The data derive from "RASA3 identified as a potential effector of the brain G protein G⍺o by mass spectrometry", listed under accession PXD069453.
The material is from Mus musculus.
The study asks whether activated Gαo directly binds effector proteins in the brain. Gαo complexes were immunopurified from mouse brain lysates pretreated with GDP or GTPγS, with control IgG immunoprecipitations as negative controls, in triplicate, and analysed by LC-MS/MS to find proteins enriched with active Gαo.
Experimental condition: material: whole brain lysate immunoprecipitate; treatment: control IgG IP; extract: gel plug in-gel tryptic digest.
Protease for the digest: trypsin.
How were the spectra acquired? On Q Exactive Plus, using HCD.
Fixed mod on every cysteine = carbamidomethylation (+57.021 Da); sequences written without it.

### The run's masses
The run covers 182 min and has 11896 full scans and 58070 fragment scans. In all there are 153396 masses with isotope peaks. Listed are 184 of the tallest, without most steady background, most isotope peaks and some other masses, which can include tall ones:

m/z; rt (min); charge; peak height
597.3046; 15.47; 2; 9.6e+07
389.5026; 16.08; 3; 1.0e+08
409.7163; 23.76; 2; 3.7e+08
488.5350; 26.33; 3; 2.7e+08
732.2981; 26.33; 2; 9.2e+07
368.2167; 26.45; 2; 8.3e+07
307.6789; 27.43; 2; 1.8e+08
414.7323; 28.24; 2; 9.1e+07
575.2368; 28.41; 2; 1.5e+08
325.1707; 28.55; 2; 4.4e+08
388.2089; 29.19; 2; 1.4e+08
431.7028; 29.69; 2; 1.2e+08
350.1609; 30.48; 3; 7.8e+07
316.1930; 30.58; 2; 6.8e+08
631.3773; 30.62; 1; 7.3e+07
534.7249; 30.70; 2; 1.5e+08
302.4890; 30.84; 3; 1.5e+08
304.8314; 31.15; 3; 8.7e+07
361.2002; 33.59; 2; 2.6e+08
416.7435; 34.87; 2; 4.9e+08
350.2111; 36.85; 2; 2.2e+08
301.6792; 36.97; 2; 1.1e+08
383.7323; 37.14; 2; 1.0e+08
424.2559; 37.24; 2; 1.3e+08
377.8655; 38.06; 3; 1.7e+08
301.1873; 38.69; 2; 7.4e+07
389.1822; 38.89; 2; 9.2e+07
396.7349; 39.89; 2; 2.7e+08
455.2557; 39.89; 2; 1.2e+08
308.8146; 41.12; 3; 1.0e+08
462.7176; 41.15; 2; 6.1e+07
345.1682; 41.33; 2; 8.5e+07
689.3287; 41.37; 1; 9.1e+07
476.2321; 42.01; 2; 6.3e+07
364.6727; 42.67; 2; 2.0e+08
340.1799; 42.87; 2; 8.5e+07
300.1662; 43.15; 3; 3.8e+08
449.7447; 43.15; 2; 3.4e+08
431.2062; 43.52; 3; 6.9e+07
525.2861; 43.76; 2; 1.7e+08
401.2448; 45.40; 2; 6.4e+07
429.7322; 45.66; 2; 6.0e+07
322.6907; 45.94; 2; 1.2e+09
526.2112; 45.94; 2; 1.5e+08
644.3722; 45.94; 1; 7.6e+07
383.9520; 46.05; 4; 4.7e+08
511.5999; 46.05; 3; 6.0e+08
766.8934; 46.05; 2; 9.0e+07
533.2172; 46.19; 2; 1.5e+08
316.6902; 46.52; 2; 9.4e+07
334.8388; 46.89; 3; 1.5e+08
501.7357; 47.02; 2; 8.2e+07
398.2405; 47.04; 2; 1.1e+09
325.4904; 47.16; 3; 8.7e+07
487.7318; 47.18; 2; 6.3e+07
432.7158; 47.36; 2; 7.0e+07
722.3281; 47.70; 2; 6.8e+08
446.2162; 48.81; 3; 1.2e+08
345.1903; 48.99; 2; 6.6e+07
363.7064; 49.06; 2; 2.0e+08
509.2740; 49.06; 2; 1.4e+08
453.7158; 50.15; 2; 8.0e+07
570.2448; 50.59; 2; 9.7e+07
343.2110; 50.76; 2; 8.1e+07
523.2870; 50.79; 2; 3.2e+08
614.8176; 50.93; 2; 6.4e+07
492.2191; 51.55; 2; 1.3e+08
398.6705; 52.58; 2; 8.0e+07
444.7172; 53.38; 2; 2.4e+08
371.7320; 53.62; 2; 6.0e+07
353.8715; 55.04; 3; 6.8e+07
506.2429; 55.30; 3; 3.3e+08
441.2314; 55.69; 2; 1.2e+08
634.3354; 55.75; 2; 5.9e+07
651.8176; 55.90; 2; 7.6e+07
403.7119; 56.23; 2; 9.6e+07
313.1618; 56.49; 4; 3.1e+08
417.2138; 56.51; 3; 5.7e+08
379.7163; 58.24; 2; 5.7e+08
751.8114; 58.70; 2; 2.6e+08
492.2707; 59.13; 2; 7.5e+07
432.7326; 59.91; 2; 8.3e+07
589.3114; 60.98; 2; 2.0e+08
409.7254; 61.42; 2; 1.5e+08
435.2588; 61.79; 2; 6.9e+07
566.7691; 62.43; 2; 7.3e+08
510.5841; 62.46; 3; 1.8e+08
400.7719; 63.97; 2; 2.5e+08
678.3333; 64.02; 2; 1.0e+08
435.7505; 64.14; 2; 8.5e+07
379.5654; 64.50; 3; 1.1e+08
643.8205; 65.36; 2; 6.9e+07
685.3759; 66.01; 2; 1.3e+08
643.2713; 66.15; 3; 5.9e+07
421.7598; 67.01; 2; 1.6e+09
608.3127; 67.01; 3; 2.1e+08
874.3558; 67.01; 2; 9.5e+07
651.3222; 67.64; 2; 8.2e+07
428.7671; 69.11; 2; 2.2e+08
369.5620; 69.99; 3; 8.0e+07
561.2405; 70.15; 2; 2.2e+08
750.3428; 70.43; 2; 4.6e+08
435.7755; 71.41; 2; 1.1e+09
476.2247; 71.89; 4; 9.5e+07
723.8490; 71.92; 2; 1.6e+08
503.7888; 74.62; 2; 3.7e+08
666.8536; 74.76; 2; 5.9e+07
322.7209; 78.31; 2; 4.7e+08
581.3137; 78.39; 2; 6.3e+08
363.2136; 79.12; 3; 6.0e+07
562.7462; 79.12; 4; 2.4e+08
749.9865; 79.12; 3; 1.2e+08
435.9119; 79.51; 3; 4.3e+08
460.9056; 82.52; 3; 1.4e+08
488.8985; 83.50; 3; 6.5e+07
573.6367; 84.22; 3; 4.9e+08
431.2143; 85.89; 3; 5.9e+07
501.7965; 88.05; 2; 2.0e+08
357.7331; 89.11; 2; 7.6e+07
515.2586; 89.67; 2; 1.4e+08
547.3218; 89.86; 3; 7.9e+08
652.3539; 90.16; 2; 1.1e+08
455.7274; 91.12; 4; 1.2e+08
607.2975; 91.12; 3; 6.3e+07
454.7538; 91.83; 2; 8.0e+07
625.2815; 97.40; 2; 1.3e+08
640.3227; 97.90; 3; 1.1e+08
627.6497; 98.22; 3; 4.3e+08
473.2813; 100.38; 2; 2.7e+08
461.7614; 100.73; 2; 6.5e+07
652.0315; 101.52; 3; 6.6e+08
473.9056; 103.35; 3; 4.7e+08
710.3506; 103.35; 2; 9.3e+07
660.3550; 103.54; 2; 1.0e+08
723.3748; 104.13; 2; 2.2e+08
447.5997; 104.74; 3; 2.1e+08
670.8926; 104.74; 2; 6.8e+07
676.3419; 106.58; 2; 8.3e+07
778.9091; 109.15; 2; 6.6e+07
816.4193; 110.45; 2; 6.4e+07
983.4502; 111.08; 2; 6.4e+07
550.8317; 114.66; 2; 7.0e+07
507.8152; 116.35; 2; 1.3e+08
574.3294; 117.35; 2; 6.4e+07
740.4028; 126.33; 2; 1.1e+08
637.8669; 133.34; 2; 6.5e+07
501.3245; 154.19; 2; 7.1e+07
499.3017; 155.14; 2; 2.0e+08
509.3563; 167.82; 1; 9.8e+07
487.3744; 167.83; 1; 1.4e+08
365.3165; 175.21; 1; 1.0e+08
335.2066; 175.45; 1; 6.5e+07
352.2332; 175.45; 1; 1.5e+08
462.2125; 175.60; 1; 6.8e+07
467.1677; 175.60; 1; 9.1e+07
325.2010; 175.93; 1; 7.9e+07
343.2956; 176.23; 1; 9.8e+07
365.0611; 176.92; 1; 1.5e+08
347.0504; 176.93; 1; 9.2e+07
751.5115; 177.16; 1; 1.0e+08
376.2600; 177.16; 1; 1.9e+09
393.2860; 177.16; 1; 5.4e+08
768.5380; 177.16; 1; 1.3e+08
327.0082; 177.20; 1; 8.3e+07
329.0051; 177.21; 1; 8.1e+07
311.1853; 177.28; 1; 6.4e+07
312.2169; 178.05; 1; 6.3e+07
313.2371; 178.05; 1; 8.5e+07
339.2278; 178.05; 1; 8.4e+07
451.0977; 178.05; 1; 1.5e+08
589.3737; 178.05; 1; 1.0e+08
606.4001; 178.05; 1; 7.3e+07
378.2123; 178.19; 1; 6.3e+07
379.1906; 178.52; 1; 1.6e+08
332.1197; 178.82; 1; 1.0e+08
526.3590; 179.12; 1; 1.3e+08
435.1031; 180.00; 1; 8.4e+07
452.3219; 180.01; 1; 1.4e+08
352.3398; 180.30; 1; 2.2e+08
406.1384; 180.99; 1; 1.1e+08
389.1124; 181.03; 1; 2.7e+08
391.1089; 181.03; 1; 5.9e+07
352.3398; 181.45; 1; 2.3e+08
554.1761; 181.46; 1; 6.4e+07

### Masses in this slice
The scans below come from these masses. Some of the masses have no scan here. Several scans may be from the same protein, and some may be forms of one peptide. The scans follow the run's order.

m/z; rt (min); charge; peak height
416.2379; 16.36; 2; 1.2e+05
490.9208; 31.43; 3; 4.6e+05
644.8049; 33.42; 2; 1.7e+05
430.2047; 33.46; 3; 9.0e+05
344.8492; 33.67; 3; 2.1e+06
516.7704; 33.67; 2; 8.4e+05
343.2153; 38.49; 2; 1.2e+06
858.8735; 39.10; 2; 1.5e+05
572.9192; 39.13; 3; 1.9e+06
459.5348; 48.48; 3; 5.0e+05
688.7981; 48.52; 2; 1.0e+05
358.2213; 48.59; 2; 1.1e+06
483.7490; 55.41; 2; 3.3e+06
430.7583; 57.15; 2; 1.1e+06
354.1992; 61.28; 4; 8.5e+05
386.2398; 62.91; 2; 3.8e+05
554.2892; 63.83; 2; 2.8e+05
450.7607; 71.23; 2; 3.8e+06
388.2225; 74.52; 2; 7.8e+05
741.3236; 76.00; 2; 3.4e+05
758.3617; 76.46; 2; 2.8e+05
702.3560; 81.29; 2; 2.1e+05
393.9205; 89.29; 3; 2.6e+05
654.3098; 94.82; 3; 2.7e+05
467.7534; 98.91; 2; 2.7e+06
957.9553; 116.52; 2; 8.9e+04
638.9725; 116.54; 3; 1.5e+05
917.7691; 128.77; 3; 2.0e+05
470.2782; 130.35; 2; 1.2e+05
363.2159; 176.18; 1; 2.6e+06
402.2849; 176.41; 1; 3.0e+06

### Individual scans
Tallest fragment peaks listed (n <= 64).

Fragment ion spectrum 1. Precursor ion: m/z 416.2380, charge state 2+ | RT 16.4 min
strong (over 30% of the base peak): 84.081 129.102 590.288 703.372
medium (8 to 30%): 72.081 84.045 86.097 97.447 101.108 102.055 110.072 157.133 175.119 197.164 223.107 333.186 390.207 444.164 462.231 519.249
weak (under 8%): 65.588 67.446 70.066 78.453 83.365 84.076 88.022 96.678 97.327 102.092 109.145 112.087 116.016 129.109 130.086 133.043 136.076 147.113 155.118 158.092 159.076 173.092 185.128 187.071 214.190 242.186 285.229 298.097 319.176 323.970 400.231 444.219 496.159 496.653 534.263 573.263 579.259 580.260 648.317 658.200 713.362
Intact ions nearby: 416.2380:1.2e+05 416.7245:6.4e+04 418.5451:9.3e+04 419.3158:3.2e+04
Candidate peptides:
1) KIAEAGSR: 0.99
Protein: Catenin alpha-2 (Ctnna2, Q61301) (or a close relative)
Annotated peaks: immonium K-NH3 at 84.081 | y6+ at 590.288 | y7+ at 703.372 | immonium L/I at 86.097 | y1+ at 175.119 | y4+ at 390.207 | y5+ at 519.249 | a1+ at 101.108 | immonium E at 102.055 | immonium E-H2O at 84.045 | y1-NH3+ at 158.092 | y6-NH3+ at 573.263 | y3+ at 319.176 | immonium R-NH3 at 112.087 | b2+ at 242.186 | a2+ at 214.190 | a3+ at 285.229

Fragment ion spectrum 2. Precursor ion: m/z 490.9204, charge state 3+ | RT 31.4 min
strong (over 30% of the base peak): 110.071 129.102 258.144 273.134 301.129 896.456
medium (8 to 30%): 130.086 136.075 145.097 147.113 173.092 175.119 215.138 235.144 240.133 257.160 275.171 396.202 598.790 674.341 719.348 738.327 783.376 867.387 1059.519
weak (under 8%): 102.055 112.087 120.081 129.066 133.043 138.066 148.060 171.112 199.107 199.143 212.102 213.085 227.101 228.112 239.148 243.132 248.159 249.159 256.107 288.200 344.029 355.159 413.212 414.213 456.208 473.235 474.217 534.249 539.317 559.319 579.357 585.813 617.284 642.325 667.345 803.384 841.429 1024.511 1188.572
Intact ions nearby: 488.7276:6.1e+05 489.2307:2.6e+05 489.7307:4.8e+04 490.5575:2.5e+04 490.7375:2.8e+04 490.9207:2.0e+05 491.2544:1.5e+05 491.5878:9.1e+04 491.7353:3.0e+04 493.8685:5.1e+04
Candidate peptides:
1) HYLGNRPVGSDQK: 0.99
Protein: Bridge-like lipid transfer protein family member 3B (Bltp3b, A2RSJ4)
Annotated peaks: immonium H at 110.071 | y1-H2O+ at 129.102 | b2+ at 301.129 | y2-NH3+ at 258.144 | a2+ at 273.134 | y1+ at 147.113 | immonium Y at 136.075 | y2-H2O+ at 257.160 | y1-NH3+ at 130.086 | y2+ at 275.171 | b3-H2O+ at 396.202 | b11++ at 598.790 | b3+ at 414.213 | y11++ at 585.813 | PVGSD internal at 456.208 | immonium R-NH3 at 112.087 | y12++ at 667.345 | LG internal at 171.112 | y5+ at 534.249

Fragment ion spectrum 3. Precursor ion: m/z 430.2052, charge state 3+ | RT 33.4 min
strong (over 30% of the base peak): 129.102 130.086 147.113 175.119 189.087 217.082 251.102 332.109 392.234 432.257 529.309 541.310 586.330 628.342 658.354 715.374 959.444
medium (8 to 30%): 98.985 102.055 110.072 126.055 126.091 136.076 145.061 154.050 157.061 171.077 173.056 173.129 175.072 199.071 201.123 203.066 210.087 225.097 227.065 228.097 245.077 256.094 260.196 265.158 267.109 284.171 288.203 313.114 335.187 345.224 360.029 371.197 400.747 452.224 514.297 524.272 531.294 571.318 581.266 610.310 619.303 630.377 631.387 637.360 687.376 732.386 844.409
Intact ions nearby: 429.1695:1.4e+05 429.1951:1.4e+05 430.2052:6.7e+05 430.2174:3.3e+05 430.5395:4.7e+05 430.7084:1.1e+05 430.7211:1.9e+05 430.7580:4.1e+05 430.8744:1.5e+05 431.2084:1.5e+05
Candidate peptides:
1) ISEDESSGLSHK: 0.99
Protein: Bridge-like lipid transfer protein family member 3B (Bltp3b, A2RSJ4)
Annotated peaks: y1-H2O+ at 129.102 | y1+ at 147.113 | y9+ at 959.444 | y7+ at 715.374 | y5+ at 541.310 | y6+ at 628.342 | y1-NH3+ at 130.086 | SED internal at 332.109 | immonium E at 102.055 | immonium H at 110.072 | a2+ at 173.129 | b2+ at 201.123 | y2+ at 284.171 | y8+ at 844.409

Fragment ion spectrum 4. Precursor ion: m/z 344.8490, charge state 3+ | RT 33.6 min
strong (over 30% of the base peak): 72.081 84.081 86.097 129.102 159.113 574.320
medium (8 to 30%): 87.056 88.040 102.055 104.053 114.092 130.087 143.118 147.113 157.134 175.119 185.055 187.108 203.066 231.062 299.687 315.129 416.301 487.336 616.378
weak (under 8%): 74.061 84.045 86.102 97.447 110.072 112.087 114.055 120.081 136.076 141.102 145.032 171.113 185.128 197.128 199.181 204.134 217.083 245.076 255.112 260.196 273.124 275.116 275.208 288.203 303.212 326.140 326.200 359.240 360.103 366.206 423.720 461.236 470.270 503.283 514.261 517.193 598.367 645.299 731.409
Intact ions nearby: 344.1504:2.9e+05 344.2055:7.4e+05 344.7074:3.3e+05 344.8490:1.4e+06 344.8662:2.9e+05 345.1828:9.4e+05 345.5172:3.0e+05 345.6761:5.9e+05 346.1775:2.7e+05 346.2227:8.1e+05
Candidate peptides:
1) SVDDEALRK: 0.99
Protein: Myotubularin-related protein 9 (Mtmr9, Q9Z2D0)
Annotated peaks: immonium L/I at 86.097 | a2+ at 159.113 | immonium K-NH3 at 84.081 | y1-H2O+ at 129.102 | immonium V at 72.081 | y4+ at 487.336 | y1+ at 147.113 | y5+ at 616.378 | DD internal at 231.062 | y1-NH3+ at 130.087 | b2+ at 187.108 | immonium E at 102.055 | immonium D at 88.040 | DD-CO internal at 203.066 | AL-CO internal at 157.134 | y3+ at 416.301 | y5-H2O++ at 299.687 | y7++ at 423.720 | immonium E-H2O at 84.045 | EALR internal at 470.270 | y6++ at 366.206 | y2+ at 303.212 | DDE internal at 360.103 | y6+ at 731.409 | y5-H2O+ at 598.367 | immonium R-NH3 at 112.087 | y1++ at 74.061 | DE internal at 245.076 | AL internal at 185.128 | DE-CO internal at 217.083

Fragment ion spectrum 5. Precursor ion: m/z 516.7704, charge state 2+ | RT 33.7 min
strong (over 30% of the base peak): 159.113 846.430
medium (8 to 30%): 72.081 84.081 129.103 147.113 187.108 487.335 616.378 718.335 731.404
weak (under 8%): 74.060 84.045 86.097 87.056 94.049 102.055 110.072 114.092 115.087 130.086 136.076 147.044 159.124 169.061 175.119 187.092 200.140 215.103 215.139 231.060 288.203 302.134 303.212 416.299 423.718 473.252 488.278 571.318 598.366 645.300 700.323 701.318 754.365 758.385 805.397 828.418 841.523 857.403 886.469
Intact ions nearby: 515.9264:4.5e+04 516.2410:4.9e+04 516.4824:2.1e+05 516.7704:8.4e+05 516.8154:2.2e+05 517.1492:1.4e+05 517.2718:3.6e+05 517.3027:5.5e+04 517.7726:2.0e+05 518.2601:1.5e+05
The same neutral mass as scan 4, in a different charge state and at about the same time. The peaks in common include scan 4's b2+, y1+, y2+, y3+, y4+, y5+, y6+ and y7++.
Candidate peptides:
1) SVDDEALRK: 0.99
Protein: Myotubularin-related protein 9 (Mtmr9, Q9Z2D0)
Annotated peaks: a2+ at 159.113 | y7+ at 846.430 | b2+ at 187.108 | y1-H2O+ at 129.103 | immonium K-NH3 at 84.081 | y6+ at 731.404 | y5+ at 616.378 | immonium V at 72.081 | y4+ at 487.335 | y1+ at 147.113 | immonium L/I at 86.097 | y7-H2O+ at 828.418 | y7++ at 423.718 | y1-NH3+ at 130.086 | immonium E at 102.055 | b3+ at 302.134 | immonium E-H2O at 84.045 | y3+ at 416.299 | y2+ at 303.212 | DD internal at 231.060 | y8++ at 473.252 | y5-H2O+ at 598.366 | VD internal at 215.103

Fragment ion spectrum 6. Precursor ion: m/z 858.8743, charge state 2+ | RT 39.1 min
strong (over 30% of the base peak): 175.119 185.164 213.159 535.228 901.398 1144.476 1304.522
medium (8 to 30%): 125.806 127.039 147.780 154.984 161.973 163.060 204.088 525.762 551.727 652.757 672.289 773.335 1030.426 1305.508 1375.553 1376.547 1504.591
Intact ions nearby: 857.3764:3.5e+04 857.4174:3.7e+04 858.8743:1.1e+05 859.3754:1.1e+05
Candidate peptides:
1) LVEACNEQTHNMDR: 0.99
Protein: Myotubularin-related protein 9 (Mtmr9, Q9Z2D0)
Annotated peaks: a2+ at 185.164 | b2+ at 213.159 | y1+ at 175.119 | y9+ at 1144.476 | y10+ at 1304.522 | y4+ at 535.228 | y7+ at 901.398 | y6+ at 773.335 | y5+ at 672.289 | y11+ 13C at 1376.547 | y12+ at 1504.591 | y11+ at 1375.553 | y8+ at 1030.426 | y10++ at 652.757

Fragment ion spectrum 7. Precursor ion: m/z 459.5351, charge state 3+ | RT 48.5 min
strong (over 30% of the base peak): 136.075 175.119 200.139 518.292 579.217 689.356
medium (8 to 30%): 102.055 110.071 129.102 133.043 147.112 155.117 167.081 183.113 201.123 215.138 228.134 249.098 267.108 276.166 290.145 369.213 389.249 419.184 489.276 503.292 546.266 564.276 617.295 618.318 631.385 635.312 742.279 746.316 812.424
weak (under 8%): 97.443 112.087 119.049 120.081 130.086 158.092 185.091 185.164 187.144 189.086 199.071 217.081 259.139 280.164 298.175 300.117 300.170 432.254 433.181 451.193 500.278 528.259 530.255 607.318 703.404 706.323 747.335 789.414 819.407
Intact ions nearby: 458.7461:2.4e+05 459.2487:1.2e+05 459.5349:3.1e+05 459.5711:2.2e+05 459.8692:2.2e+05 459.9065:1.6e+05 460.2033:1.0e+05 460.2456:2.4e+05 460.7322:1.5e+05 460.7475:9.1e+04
Candidate peptides:
1) EHPSLAYCEDR: 0.99
Protein: FERM domain-containing protein 4A (Frmd4a, Q8BIE6) (or a close relative)
Annotated peaks: immonium Y at 136.075 | y4+ at 579.217 | y1+ at 175.119 | y3+ at 419.184 | b2+ at 267.108 | y5+ at 742.279 | b6+ at 635.312 | a1+ at 102.055 | y2+ at 290.145 | b2-H2O+ at 249.098 | b5-H2O+ at 546.266 | immonium C(cam) at 133.043 | SL-H2O internal at 183.113 | PS-H2O internal at 167.081 | b5+ at 564.276 | immonium H at 110.071 | SL internal at 201.123 | PSLA internal at 369.213 | PSL internal at 298.175 | a6+ at 607.318 | PS internal at 185.091 | b4+ at 451.193 | y1-NH3+ at 158.092 | PSL-H2O internal at 280.164 | b4-H2O+ at 433.181 | immonium R-NH3 at 112.087

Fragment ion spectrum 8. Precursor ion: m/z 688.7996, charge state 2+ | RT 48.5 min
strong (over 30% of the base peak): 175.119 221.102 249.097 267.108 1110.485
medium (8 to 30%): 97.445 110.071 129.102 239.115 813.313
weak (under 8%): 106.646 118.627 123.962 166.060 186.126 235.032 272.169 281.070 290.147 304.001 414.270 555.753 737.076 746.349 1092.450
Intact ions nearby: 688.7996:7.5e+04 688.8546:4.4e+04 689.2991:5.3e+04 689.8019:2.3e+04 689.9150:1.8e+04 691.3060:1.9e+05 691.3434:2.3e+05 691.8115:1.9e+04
Same neutral mass as scan 7, at another charge and at about the same time. Shared peaks include scan 7's b2+, y1+ and y2+.
Candidate peptides:
1) EHPSLAYCEDR: 0.90
Protein: FERM domain-containing protein 4A (Frmd4a, Q8BIE6) (or a close relative)
Annotated peaks: y9+ at 1110.485 | b2-H2O+ at 249.097 | b2+ at 267.108 | y1+ at 175.119 | immonium H at 110.071 | y6+ at 813.313 | a2+ at 239.115 | y2+ at 290.147 | y9++ at 555.753

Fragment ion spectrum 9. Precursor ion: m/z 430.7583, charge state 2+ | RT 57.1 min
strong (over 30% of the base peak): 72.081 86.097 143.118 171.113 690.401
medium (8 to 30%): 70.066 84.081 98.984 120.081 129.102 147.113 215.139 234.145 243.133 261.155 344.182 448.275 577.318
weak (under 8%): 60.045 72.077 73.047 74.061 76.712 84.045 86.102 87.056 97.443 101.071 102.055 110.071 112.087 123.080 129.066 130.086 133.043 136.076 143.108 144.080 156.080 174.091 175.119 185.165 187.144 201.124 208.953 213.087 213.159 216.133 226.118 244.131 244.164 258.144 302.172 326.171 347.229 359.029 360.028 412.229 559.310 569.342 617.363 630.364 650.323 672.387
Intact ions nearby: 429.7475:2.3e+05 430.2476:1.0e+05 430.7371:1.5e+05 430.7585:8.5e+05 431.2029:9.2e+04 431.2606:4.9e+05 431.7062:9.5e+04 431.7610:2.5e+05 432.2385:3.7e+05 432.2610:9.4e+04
Candidate peptides:
1) AVIETLSK: 0.99
Protein: Membrane associated guanylate kinase-like protein (Mpp3, Q6XE40)
Annotated peaks: a2+ at 143.118 | immonium L/I at 86.097 | immonium V at 72.081 | y6+ at 690.401 | b2+ at 171.113 | y1-H2O+ at 129.102 | y5+ at 577.318 | y4+ at 448.275 | y2+ at 234.145 | y1+ at 147.113 | immonium K-NH3 at 84.081 | IE internal at 243.133 | IET internal at 344.182 | TL internal at 215.139 | y1-NH3+ at 130.086 | y3+ at 347.229 | VI-CO internal at 185.165 | IET-H2O internal at 326.171 | immonium E at 102.055 | LS internal at 201.124 | y2-H2O+ at 216.133 | immonium E-H2O at 84.045 | y5-H2O+ at 559.310 | immonium S at 60.045 | y6-H2O+ at 672.387 | immonium T at 74.061 | VI internal at 213.159 | TLS internal at 302.172 | TL-CO internal at 187.144

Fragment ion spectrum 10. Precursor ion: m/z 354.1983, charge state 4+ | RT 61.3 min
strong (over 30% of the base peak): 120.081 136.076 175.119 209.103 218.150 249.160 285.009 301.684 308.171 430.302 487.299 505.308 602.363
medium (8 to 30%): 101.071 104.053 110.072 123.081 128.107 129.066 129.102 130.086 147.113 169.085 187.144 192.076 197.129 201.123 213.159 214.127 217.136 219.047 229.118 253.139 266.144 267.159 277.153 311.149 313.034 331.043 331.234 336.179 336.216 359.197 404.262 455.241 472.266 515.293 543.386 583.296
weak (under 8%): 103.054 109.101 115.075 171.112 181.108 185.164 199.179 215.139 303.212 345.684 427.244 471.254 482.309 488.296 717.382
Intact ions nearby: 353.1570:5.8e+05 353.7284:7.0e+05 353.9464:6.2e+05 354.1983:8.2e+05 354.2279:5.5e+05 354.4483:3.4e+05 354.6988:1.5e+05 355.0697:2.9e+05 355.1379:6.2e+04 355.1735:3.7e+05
Candidate peptides:
1) AHVFQIDPTTKR selected as M+1: 0.99
Protein: Homer protein homolog 3 (Homer3, Q99JP6)
Annotated peaks: immonium F at 120.081 | b2+ at 209.103 | b3+ at 308.171 | y5+ at 602.363 | y4+ at 505.308 | y5++ at 301.684 | y1+ at 175.119 | y4-H2O+ at 487.299 | y3+ at 404.262 | immonium H at 110.072 | b4+ at 455.241 | immonium Q at 101.071 | b5+ at 583.296 | y6++ at 359.197 | y9++++ at 277.153 | y2+ at 303.212 | a2+ at 181.108 | a4+ at 427.244 | y6+ at 717.382 | y8-NH3++ at 471.254

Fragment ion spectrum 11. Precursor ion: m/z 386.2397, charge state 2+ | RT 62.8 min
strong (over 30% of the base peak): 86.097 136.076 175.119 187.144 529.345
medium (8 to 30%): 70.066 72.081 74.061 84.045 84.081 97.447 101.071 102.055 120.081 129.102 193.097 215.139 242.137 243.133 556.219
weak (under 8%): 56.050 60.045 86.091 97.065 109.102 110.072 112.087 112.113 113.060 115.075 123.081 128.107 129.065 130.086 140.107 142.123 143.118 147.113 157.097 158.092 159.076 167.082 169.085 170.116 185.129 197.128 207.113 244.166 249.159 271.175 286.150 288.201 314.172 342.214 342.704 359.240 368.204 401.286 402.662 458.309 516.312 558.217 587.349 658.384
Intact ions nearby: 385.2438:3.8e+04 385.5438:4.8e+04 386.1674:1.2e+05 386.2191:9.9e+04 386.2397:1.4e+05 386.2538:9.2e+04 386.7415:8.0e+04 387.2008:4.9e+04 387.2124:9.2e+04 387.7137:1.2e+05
Candidate peptides:
1) LEAVALR: 0.99
Protein: Sorting nexin-30 (Snx30, Q8CE50)
Annotated peaks: immonium L/I at 86.097 | y5+ at 529.345 | y1+ at 175.119 | a2+ at 215.139 | b2+ at 243.133 | immonium V at 72.081 | immonium E at 102.055 | immonium E-H2O at 84.045 | y4+ at 458.309 | y6+ at 658.384 | y3+ at 359.240 | y1-NH3+ at 158.092 | y2+ at 288.201 | y3-NH3+ at 342.214 | immonium R-NH3 at 112.087 | y2-NH3+ at 271.175 | b3+ at 314.172 | AL internal at 185.129

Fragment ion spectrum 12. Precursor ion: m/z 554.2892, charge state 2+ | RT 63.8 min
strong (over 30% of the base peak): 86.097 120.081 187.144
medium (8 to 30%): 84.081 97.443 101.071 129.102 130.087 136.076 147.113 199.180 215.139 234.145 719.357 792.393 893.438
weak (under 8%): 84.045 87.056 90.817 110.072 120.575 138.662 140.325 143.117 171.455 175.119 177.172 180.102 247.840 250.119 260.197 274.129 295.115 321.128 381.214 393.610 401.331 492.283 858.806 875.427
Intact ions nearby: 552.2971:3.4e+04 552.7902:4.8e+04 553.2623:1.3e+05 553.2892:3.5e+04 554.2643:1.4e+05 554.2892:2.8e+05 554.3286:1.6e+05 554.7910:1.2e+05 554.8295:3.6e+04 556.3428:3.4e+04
Candidate peptides:
1) TLTGQDTMLK: 0.99
Protein: BTB/POZ domain-containing adapter for CUL3-mediated RhoA degradation protein 1 (Kctd13, Q8BGV7)
Annotated peaks: a2+ at 187.144 | immonium L/I at 86.097 | y1-H2O+ at 129.102 | y1+ at 147.113 | immonium K-NH3 at 84.081 | y8+ at 893.438 | b2+ at 215.139 | y7+ at 792.393 | immonium Q at 101.071 | y1-NH3+ at 130.087 | immonium Q-NH3 at 84.045 | y4+ at 492.283 | y8-H2O+ at 875.427 | y2+ at 260.197

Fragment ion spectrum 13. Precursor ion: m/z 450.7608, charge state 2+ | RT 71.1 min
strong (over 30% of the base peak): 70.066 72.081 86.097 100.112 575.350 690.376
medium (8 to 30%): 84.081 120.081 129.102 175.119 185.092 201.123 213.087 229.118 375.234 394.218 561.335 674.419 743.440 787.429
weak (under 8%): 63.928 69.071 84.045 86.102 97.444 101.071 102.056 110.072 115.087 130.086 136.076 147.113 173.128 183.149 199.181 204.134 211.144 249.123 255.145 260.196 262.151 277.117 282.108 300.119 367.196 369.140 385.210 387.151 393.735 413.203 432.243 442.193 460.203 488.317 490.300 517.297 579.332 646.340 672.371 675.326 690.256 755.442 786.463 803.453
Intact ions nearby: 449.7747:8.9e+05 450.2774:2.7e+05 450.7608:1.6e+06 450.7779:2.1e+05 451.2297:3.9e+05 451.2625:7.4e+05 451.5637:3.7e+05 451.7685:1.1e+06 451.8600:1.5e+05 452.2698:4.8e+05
Candidate peptides:
1) IPDSIISR: 0.99
Protein: Gephyrin (Gphn, Q8BUV3)
Annotated peaks: immonium L/I at 86.097 | immonium P at 70.066 | y5+ at 575.350 | y6+ at 690.376 | y7+ at 787.429 | y7++ at 394.218 | PD internal at 213.087 | y3+ at 375.234 | SI internal at 201.123 | y1+ at 175.119 | PD-CO internal at 185.092 | y7-H2O++ at 385.210 | a2+ at 183.149 | y4+ at 488.317 | PDS internal at 300.119 | y2+ at 262.151 | b4+ at 413.203 | b2+ at 211.144 | y6-H2O+ at 672.371 | SI-CO internal at 173.128 | PDS-H2O internal at 282.108

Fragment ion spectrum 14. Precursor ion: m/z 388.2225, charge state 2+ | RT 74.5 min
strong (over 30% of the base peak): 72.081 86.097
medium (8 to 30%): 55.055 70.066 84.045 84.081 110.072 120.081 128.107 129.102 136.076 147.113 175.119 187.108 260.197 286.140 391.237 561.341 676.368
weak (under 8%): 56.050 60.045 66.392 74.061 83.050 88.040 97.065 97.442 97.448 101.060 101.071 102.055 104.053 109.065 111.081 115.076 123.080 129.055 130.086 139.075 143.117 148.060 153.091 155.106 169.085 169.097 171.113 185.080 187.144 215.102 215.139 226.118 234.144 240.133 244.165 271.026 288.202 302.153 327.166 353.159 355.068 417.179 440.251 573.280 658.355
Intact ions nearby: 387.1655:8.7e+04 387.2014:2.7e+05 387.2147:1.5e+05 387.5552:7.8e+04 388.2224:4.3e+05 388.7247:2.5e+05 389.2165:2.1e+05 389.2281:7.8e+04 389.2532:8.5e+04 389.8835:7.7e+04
Candidate peptides:
1) VDGLMLK: 0.98
Protein: Bridge-like lipid transfer protein family member 3B (Bltp3b, A2RSJ4)
Annotated peaks: immonium V at 72.081 | immonium L/I at 86.097 | immonium K-NH3 at 84.081 | y1+ at 147.113 | y1-H2O+ at 129.102 | DGL internal at 286.140 | y2+ at 260.197 | y6+ at 676.368 | y5+ at 561.341 | a2+ at 187.108 | y3+ at 391.237 | y1-NH3+ at 130.086 | DGLM internal at 417.179 | b2+ at 215.102 | immonium M at 104.053 | GLM internal at 302.153 | immonium D at 88.040 | GL-CO internal at 143.117 | GL internal at 171.113 | y6-H2O+ at 658.355

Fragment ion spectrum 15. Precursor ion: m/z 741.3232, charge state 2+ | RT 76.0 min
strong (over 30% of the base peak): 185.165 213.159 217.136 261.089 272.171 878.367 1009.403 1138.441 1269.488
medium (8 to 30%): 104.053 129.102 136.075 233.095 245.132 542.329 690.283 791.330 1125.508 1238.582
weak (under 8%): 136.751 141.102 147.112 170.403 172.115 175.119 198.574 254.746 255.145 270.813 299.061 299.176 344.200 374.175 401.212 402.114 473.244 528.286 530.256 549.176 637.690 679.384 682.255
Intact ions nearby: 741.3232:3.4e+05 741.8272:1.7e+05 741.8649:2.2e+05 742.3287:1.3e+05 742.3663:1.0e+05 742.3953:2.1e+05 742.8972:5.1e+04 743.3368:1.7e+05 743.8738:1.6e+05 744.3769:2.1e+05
Candidate peptides:
1) VIMEMSTCEEPR: 0.99
Protein: Bridge-like lipid transfer protein family member 3B (Bltp3b, A2RSJ4)
Annotated peaks: a2+ at 185.165 | y10+ at 1269.488 | y7+ at 878.367 | y8+ at 1009.403 | b2+ at 213.159 | IM-CO internal at 217.136 | y2+ at 272.171 | y9+ at 1138.441 | ME internal at 261.089 | IM internal at 245.132 | immonium M at 104.053 | ME-CO internal at 233.095 | y6+ at 791.330 | y5+ at 690.283 | IME internal at 374.175 | y3+ at 401.212 | b4+ at 473.244 | b3+ at 344.200 | y1+ at 175.119 | y4+ at 530.256 | y2-NH3+ at 255.145

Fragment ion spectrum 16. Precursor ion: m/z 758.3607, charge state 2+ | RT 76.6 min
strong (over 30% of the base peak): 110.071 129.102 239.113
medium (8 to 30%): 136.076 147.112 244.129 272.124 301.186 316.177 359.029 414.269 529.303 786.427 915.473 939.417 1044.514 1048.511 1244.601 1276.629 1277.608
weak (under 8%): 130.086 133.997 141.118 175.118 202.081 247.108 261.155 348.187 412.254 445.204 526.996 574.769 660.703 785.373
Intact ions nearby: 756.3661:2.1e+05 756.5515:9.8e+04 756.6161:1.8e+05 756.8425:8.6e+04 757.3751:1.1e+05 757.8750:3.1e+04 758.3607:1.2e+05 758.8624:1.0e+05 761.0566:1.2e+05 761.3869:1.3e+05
Candidate peptides:
1) DGVAEEEGTVDLGPK: 0.99
Protein: Liprin-alpha 4 (Ppfia4, B8QI36)
Annotated peaks: y1-H2O+ at 129.102 | b3+ at 272.124 | y10+ at 1044.514 | y12+ at 1244.601 | y1+ at 147.112 | y9+ at 915.473 | y8+ at 786.427 | y3+ at 301.186 | y4+ at 414.269 | y5+ at 529.303 | a3+ at 244.129 | y1-NH3+ at 130.086

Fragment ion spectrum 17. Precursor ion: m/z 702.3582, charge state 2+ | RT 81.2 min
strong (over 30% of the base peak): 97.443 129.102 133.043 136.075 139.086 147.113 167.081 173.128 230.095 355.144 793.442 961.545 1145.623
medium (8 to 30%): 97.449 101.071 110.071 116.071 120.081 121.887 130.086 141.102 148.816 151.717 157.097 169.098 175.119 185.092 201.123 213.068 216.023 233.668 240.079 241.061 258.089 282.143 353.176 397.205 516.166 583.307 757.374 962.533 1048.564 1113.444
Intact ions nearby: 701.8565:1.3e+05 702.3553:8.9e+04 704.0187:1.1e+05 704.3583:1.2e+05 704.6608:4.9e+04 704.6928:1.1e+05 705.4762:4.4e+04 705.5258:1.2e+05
Candidate peptides:
1) CPPSPAPLSVSYK selected as M+1: 0.99
Protein: Bridge-like lipid transfer protein family member 3B (Bltp3b, A2RSJ4)
Annotated peaks: y11+ at 1145.623 | y9+ at 961.545 | y7+ at 793.442 | immonium Y at 136.075 | y1-H2O+ at 129.102 | a2+ at 230.095 | a1+ at 133.043 | LS-CO internal at 173.128 | PS-H2O internal at 167.081 | y1+ at 147.113 | b3+ at 355.144 | y10+ at 1048.564 | b2+ at 258.089 | PS-CO internal at 157.097 | LS internal at 201.123 | y3+ at 397.205 | PA-CO internal at 141.102 | PS internal at 185.092 | y1-NH3+ at 130.086 | PA internal at 169.098 | b2-H2O+ at 240.079 | y5+ at 583.307 | PPS internal at 282.143

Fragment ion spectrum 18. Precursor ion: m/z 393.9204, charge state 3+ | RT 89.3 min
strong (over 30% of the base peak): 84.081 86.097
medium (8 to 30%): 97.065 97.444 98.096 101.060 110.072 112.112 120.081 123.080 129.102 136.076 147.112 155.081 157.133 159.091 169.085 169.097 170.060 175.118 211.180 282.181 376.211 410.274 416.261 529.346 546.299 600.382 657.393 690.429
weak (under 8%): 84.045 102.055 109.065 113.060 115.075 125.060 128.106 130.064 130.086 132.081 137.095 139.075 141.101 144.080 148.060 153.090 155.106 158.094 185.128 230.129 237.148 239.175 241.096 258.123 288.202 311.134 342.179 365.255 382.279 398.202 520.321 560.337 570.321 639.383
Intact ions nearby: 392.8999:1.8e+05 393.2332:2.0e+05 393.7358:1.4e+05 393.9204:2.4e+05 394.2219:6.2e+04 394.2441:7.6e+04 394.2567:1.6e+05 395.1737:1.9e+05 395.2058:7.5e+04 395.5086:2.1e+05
Candidate peptides:
1) KLPALPTQALK: 0.90
Protein: FERM domain-containing protein 4A (Frmd4a, Q8BIE6)
Annotated peaks: immonium L/I at 86.097 | immonium K-NH3 at 84.081 | y1-H2O+ at 129.102 | y6+ at 657.393 | b4+ at 410.274 | y1+ at 147.112 | LPA internal at 282.181 | b8-H2O++ at 416.261 | y5+ at 560.337 | a4+ at 382.279 | immonium Q-NH3 at 84.045 | PTQA internal at 398.202 | y1-NH3+ at 130.086 | y6-H2O+ at 639.383

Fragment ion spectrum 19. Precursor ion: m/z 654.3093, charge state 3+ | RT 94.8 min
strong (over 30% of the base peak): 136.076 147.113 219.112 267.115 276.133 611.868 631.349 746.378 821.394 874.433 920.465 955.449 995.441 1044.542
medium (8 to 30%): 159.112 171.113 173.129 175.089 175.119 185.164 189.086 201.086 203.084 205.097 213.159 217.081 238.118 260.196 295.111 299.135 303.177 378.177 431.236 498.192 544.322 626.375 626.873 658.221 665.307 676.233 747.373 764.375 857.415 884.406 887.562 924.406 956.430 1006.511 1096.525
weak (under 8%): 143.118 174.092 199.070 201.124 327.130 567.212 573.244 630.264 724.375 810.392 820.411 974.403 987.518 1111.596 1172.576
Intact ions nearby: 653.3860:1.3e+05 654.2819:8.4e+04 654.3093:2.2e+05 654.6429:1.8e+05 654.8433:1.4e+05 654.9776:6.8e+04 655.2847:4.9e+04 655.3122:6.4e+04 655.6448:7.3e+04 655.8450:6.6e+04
Candidate peptides:
1) ESGAGGGCLQGLQDSLQQR: 0.99
Protein: Excitatory amino acid transporter 4 (Slc1a6, O35544)
Annotated peaks: y6+ at 746.378 | y7+ at 874.433 | y5+ at 631.349 | y9+ at 1044.542 | y1+ at 175.119 | y3+ at 431.236 | y2+ at 303.177 | y7-NH3+ at 857.415 | b2+ at 217.081 | y4+ at 544.322 | b8-H2O+ at 658.221 | a2+ at 189.086 | b8+ at 676.233 | b7-H2O+ at 498.192 | y8+ at 987.518 | b11+ at 974.403 | b2-H2O+ at 199.070 | b4-H2O+ at 327.130

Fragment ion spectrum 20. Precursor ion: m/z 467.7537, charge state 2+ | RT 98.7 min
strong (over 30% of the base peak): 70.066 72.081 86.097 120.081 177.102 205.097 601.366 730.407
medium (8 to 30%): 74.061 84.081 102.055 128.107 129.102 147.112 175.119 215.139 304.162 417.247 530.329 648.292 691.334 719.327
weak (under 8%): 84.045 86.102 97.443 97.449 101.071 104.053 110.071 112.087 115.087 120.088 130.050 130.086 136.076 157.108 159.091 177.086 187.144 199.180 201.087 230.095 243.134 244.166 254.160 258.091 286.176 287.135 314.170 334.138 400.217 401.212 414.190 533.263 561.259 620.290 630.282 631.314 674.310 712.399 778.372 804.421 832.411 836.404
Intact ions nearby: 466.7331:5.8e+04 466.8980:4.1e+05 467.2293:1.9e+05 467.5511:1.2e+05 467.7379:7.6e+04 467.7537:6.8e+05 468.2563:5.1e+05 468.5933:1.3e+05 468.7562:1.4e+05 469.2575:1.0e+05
Candidate peptides:
1) GFEALIER: 0.99
Protein: Myotubularin-related protein 9 (Mtmr9, Q9Z2D0)
Annotated peaks: immonium L/I at 86.097 | a2+ at 177.102 | immonium F at 120.081 | y5+ at 601.366 | y6+ at 730.407 | b2+ at 205.097 | IE-CO internal at 215.139 | y4+ at 530.329 | y1+ at 175.119 | y3+ at 417.247 | immonium E at 102.055 | y2+ at 304.162 | immonium E-H2O at 84.045 | immonium R-NH3 at 112.087 | y6-H2O+ at 712.399 | b3+ at 334.138 | y1-H2O+ at 157.108 | y3-NH3+ at 400.217 | EA internal at 201.087 | IE internal at 243.134 | EAL internal at 314.170 | y2-NH3+ at 287.135

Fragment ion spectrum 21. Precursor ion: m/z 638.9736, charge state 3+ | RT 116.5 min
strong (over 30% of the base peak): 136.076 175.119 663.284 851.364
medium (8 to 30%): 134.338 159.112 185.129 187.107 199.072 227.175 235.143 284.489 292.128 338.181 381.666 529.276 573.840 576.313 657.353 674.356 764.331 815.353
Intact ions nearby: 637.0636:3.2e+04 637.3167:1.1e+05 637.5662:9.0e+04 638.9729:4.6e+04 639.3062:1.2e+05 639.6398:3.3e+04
Candidate peptides:
1) LADFNIYQVSTAEQCR: 0.90
Protein: Bridge-like lipid transfer protein family member 3B (Bltp3b, A2RSJ4)
Annotated peaks: immonium Y at 136.076 | y7+ at 851.364 | y1+ at 175.119 | y5+ at 663.284 | y6+ at 764.331 | YQ internal at 292.128 | b2+ at 185.129 | b6+ at 674.356 | VS-CO internal at 159.112 | VS internal at 187.107

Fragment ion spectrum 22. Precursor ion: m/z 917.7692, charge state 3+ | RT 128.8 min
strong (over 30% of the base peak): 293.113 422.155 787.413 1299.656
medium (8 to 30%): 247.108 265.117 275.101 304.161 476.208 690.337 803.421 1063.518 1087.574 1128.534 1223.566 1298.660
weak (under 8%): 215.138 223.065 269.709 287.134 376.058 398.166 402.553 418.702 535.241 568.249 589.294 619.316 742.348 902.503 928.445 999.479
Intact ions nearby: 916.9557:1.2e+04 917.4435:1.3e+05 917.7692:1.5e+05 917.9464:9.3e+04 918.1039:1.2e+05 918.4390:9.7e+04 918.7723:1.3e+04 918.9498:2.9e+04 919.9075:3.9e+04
Candidate peptides: no reliable match

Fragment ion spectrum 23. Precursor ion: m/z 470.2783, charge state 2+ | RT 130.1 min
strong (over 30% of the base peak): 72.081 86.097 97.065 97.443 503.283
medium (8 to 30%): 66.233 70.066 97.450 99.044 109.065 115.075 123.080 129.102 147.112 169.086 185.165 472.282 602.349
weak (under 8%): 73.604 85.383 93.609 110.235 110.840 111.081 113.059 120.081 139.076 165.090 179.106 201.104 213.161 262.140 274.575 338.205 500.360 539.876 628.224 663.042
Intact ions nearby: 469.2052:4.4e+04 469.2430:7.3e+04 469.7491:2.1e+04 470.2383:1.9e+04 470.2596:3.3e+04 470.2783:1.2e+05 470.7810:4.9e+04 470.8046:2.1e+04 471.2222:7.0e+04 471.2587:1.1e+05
Candidate peptides:
1) [Gln->pyro-Glu]-QLLVGLADK: 0.95
Protein: Sorting nexin-30 (Snx30, Q8CE50)
Annotated peaks: immonium L/I at 86.097 | immonium V at 72.081 | y5+ at 503.283 | y1+ at 147.112 | LV-CO internal at 185.165 | y1-H2O+ at 129.102 | y6+ at 602.349 | b3+ at 338.205 | y2+ at 262.140 | LV internal at 213.161

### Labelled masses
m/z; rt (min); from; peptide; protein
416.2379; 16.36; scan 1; KIAEAGSR; Ctnna2 (or a close relative)
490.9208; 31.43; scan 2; HYLGNRPVGSDQK; Bltp3b
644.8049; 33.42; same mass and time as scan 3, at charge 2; ISEDESSGLSHK; Bltp3b
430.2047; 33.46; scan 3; ISEDESSGLSHK; Bltp3b
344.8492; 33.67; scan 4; SVDDEALRK; Mtmr9
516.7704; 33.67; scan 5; SVDDEALRK; Mtmr9
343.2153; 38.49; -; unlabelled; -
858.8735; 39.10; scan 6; LVEACNEQTHNMDR; Mtmr9
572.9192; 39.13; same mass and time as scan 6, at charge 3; LVEACNEQTHNMDR; Mtmr9
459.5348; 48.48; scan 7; EHPSLAYCEDR; Frmd4a (or a close relative)
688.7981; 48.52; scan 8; EHPSLAYCEDR; Frmd4a (or a close relative)
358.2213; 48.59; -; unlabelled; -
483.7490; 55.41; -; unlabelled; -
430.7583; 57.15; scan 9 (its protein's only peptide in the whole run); AVIETLSK; Mpp3 (rests on one peptide)
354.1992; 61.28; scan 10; AHVFQIDPTTKR selected as M+1; Homer3
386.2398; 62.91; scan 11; LEAVALR; Snx30
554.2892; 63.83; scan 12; TLTGQDTMLK; Kctd13
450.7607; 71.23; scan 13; IPDSIISR; Gphn
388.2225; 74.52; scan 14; VDGLMLK; Bltp3b
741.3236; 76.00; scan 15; VIMEMSTCEEPR; Bltp3b
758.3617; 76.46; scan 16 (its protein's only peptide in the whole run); DGVAEEEGTVDLGPK; Ppfia4 (rests on one peptide)
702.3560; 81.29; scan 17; CPPSPAPLSVSYK selected as M+1; Bltp3b
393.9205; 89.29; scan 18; KLPALPTQALK; Frmd4a
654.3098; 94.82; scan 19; ESGAGGGCLQGLQDSLQQR; Slc1a6
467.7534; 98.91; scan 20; GFEALIER; Mtmr9
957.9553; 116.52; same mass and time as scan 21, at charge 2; LADFNIYQVSTAEQCR; Bltp3b
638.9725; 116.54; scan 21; LADFNIYQVSTAEQCR; Bltp3b
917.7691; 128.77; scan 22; unlabelled; -
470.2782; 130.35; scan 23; [Gln->pyro-Glu]-QLLVGLADK; Snx30
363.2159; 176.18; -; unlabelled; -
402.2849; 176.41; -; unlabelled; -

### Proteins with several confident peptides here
- Scans 2, 3, 14, 15, 17 and 21: 6 peptides of Bridge-like lipid transfer protein family member 3B (Bltp3b, A2RSJ4). These scans cover residues 87-98, 462-477, 575-581, 974-985, 1089-1101 and 1230-1242 of its 1457 residues.
- Scans 4, 5, 6 and 20: 3 peptides of Myotubularin-related protein 9 (Mtmr9, Q9Z2D0). These scans cover residues 167-175, 281-294 and 360-367 of its 545 residues.
- Scans 7, 8 and 18: 2 peptides of FERM domain-containing protein 4A (Frmd4a, Q8BIE6). These scans cover residues 150-171 of its 1020 residues. 1 of the peptides could also come from a close relative.
- Scans 11 and 23: 2 peptides of Sorting nexin-30 (Snx30, Q8CE50). These scans cover residues 355-361 and 403-411 of its 437 residues.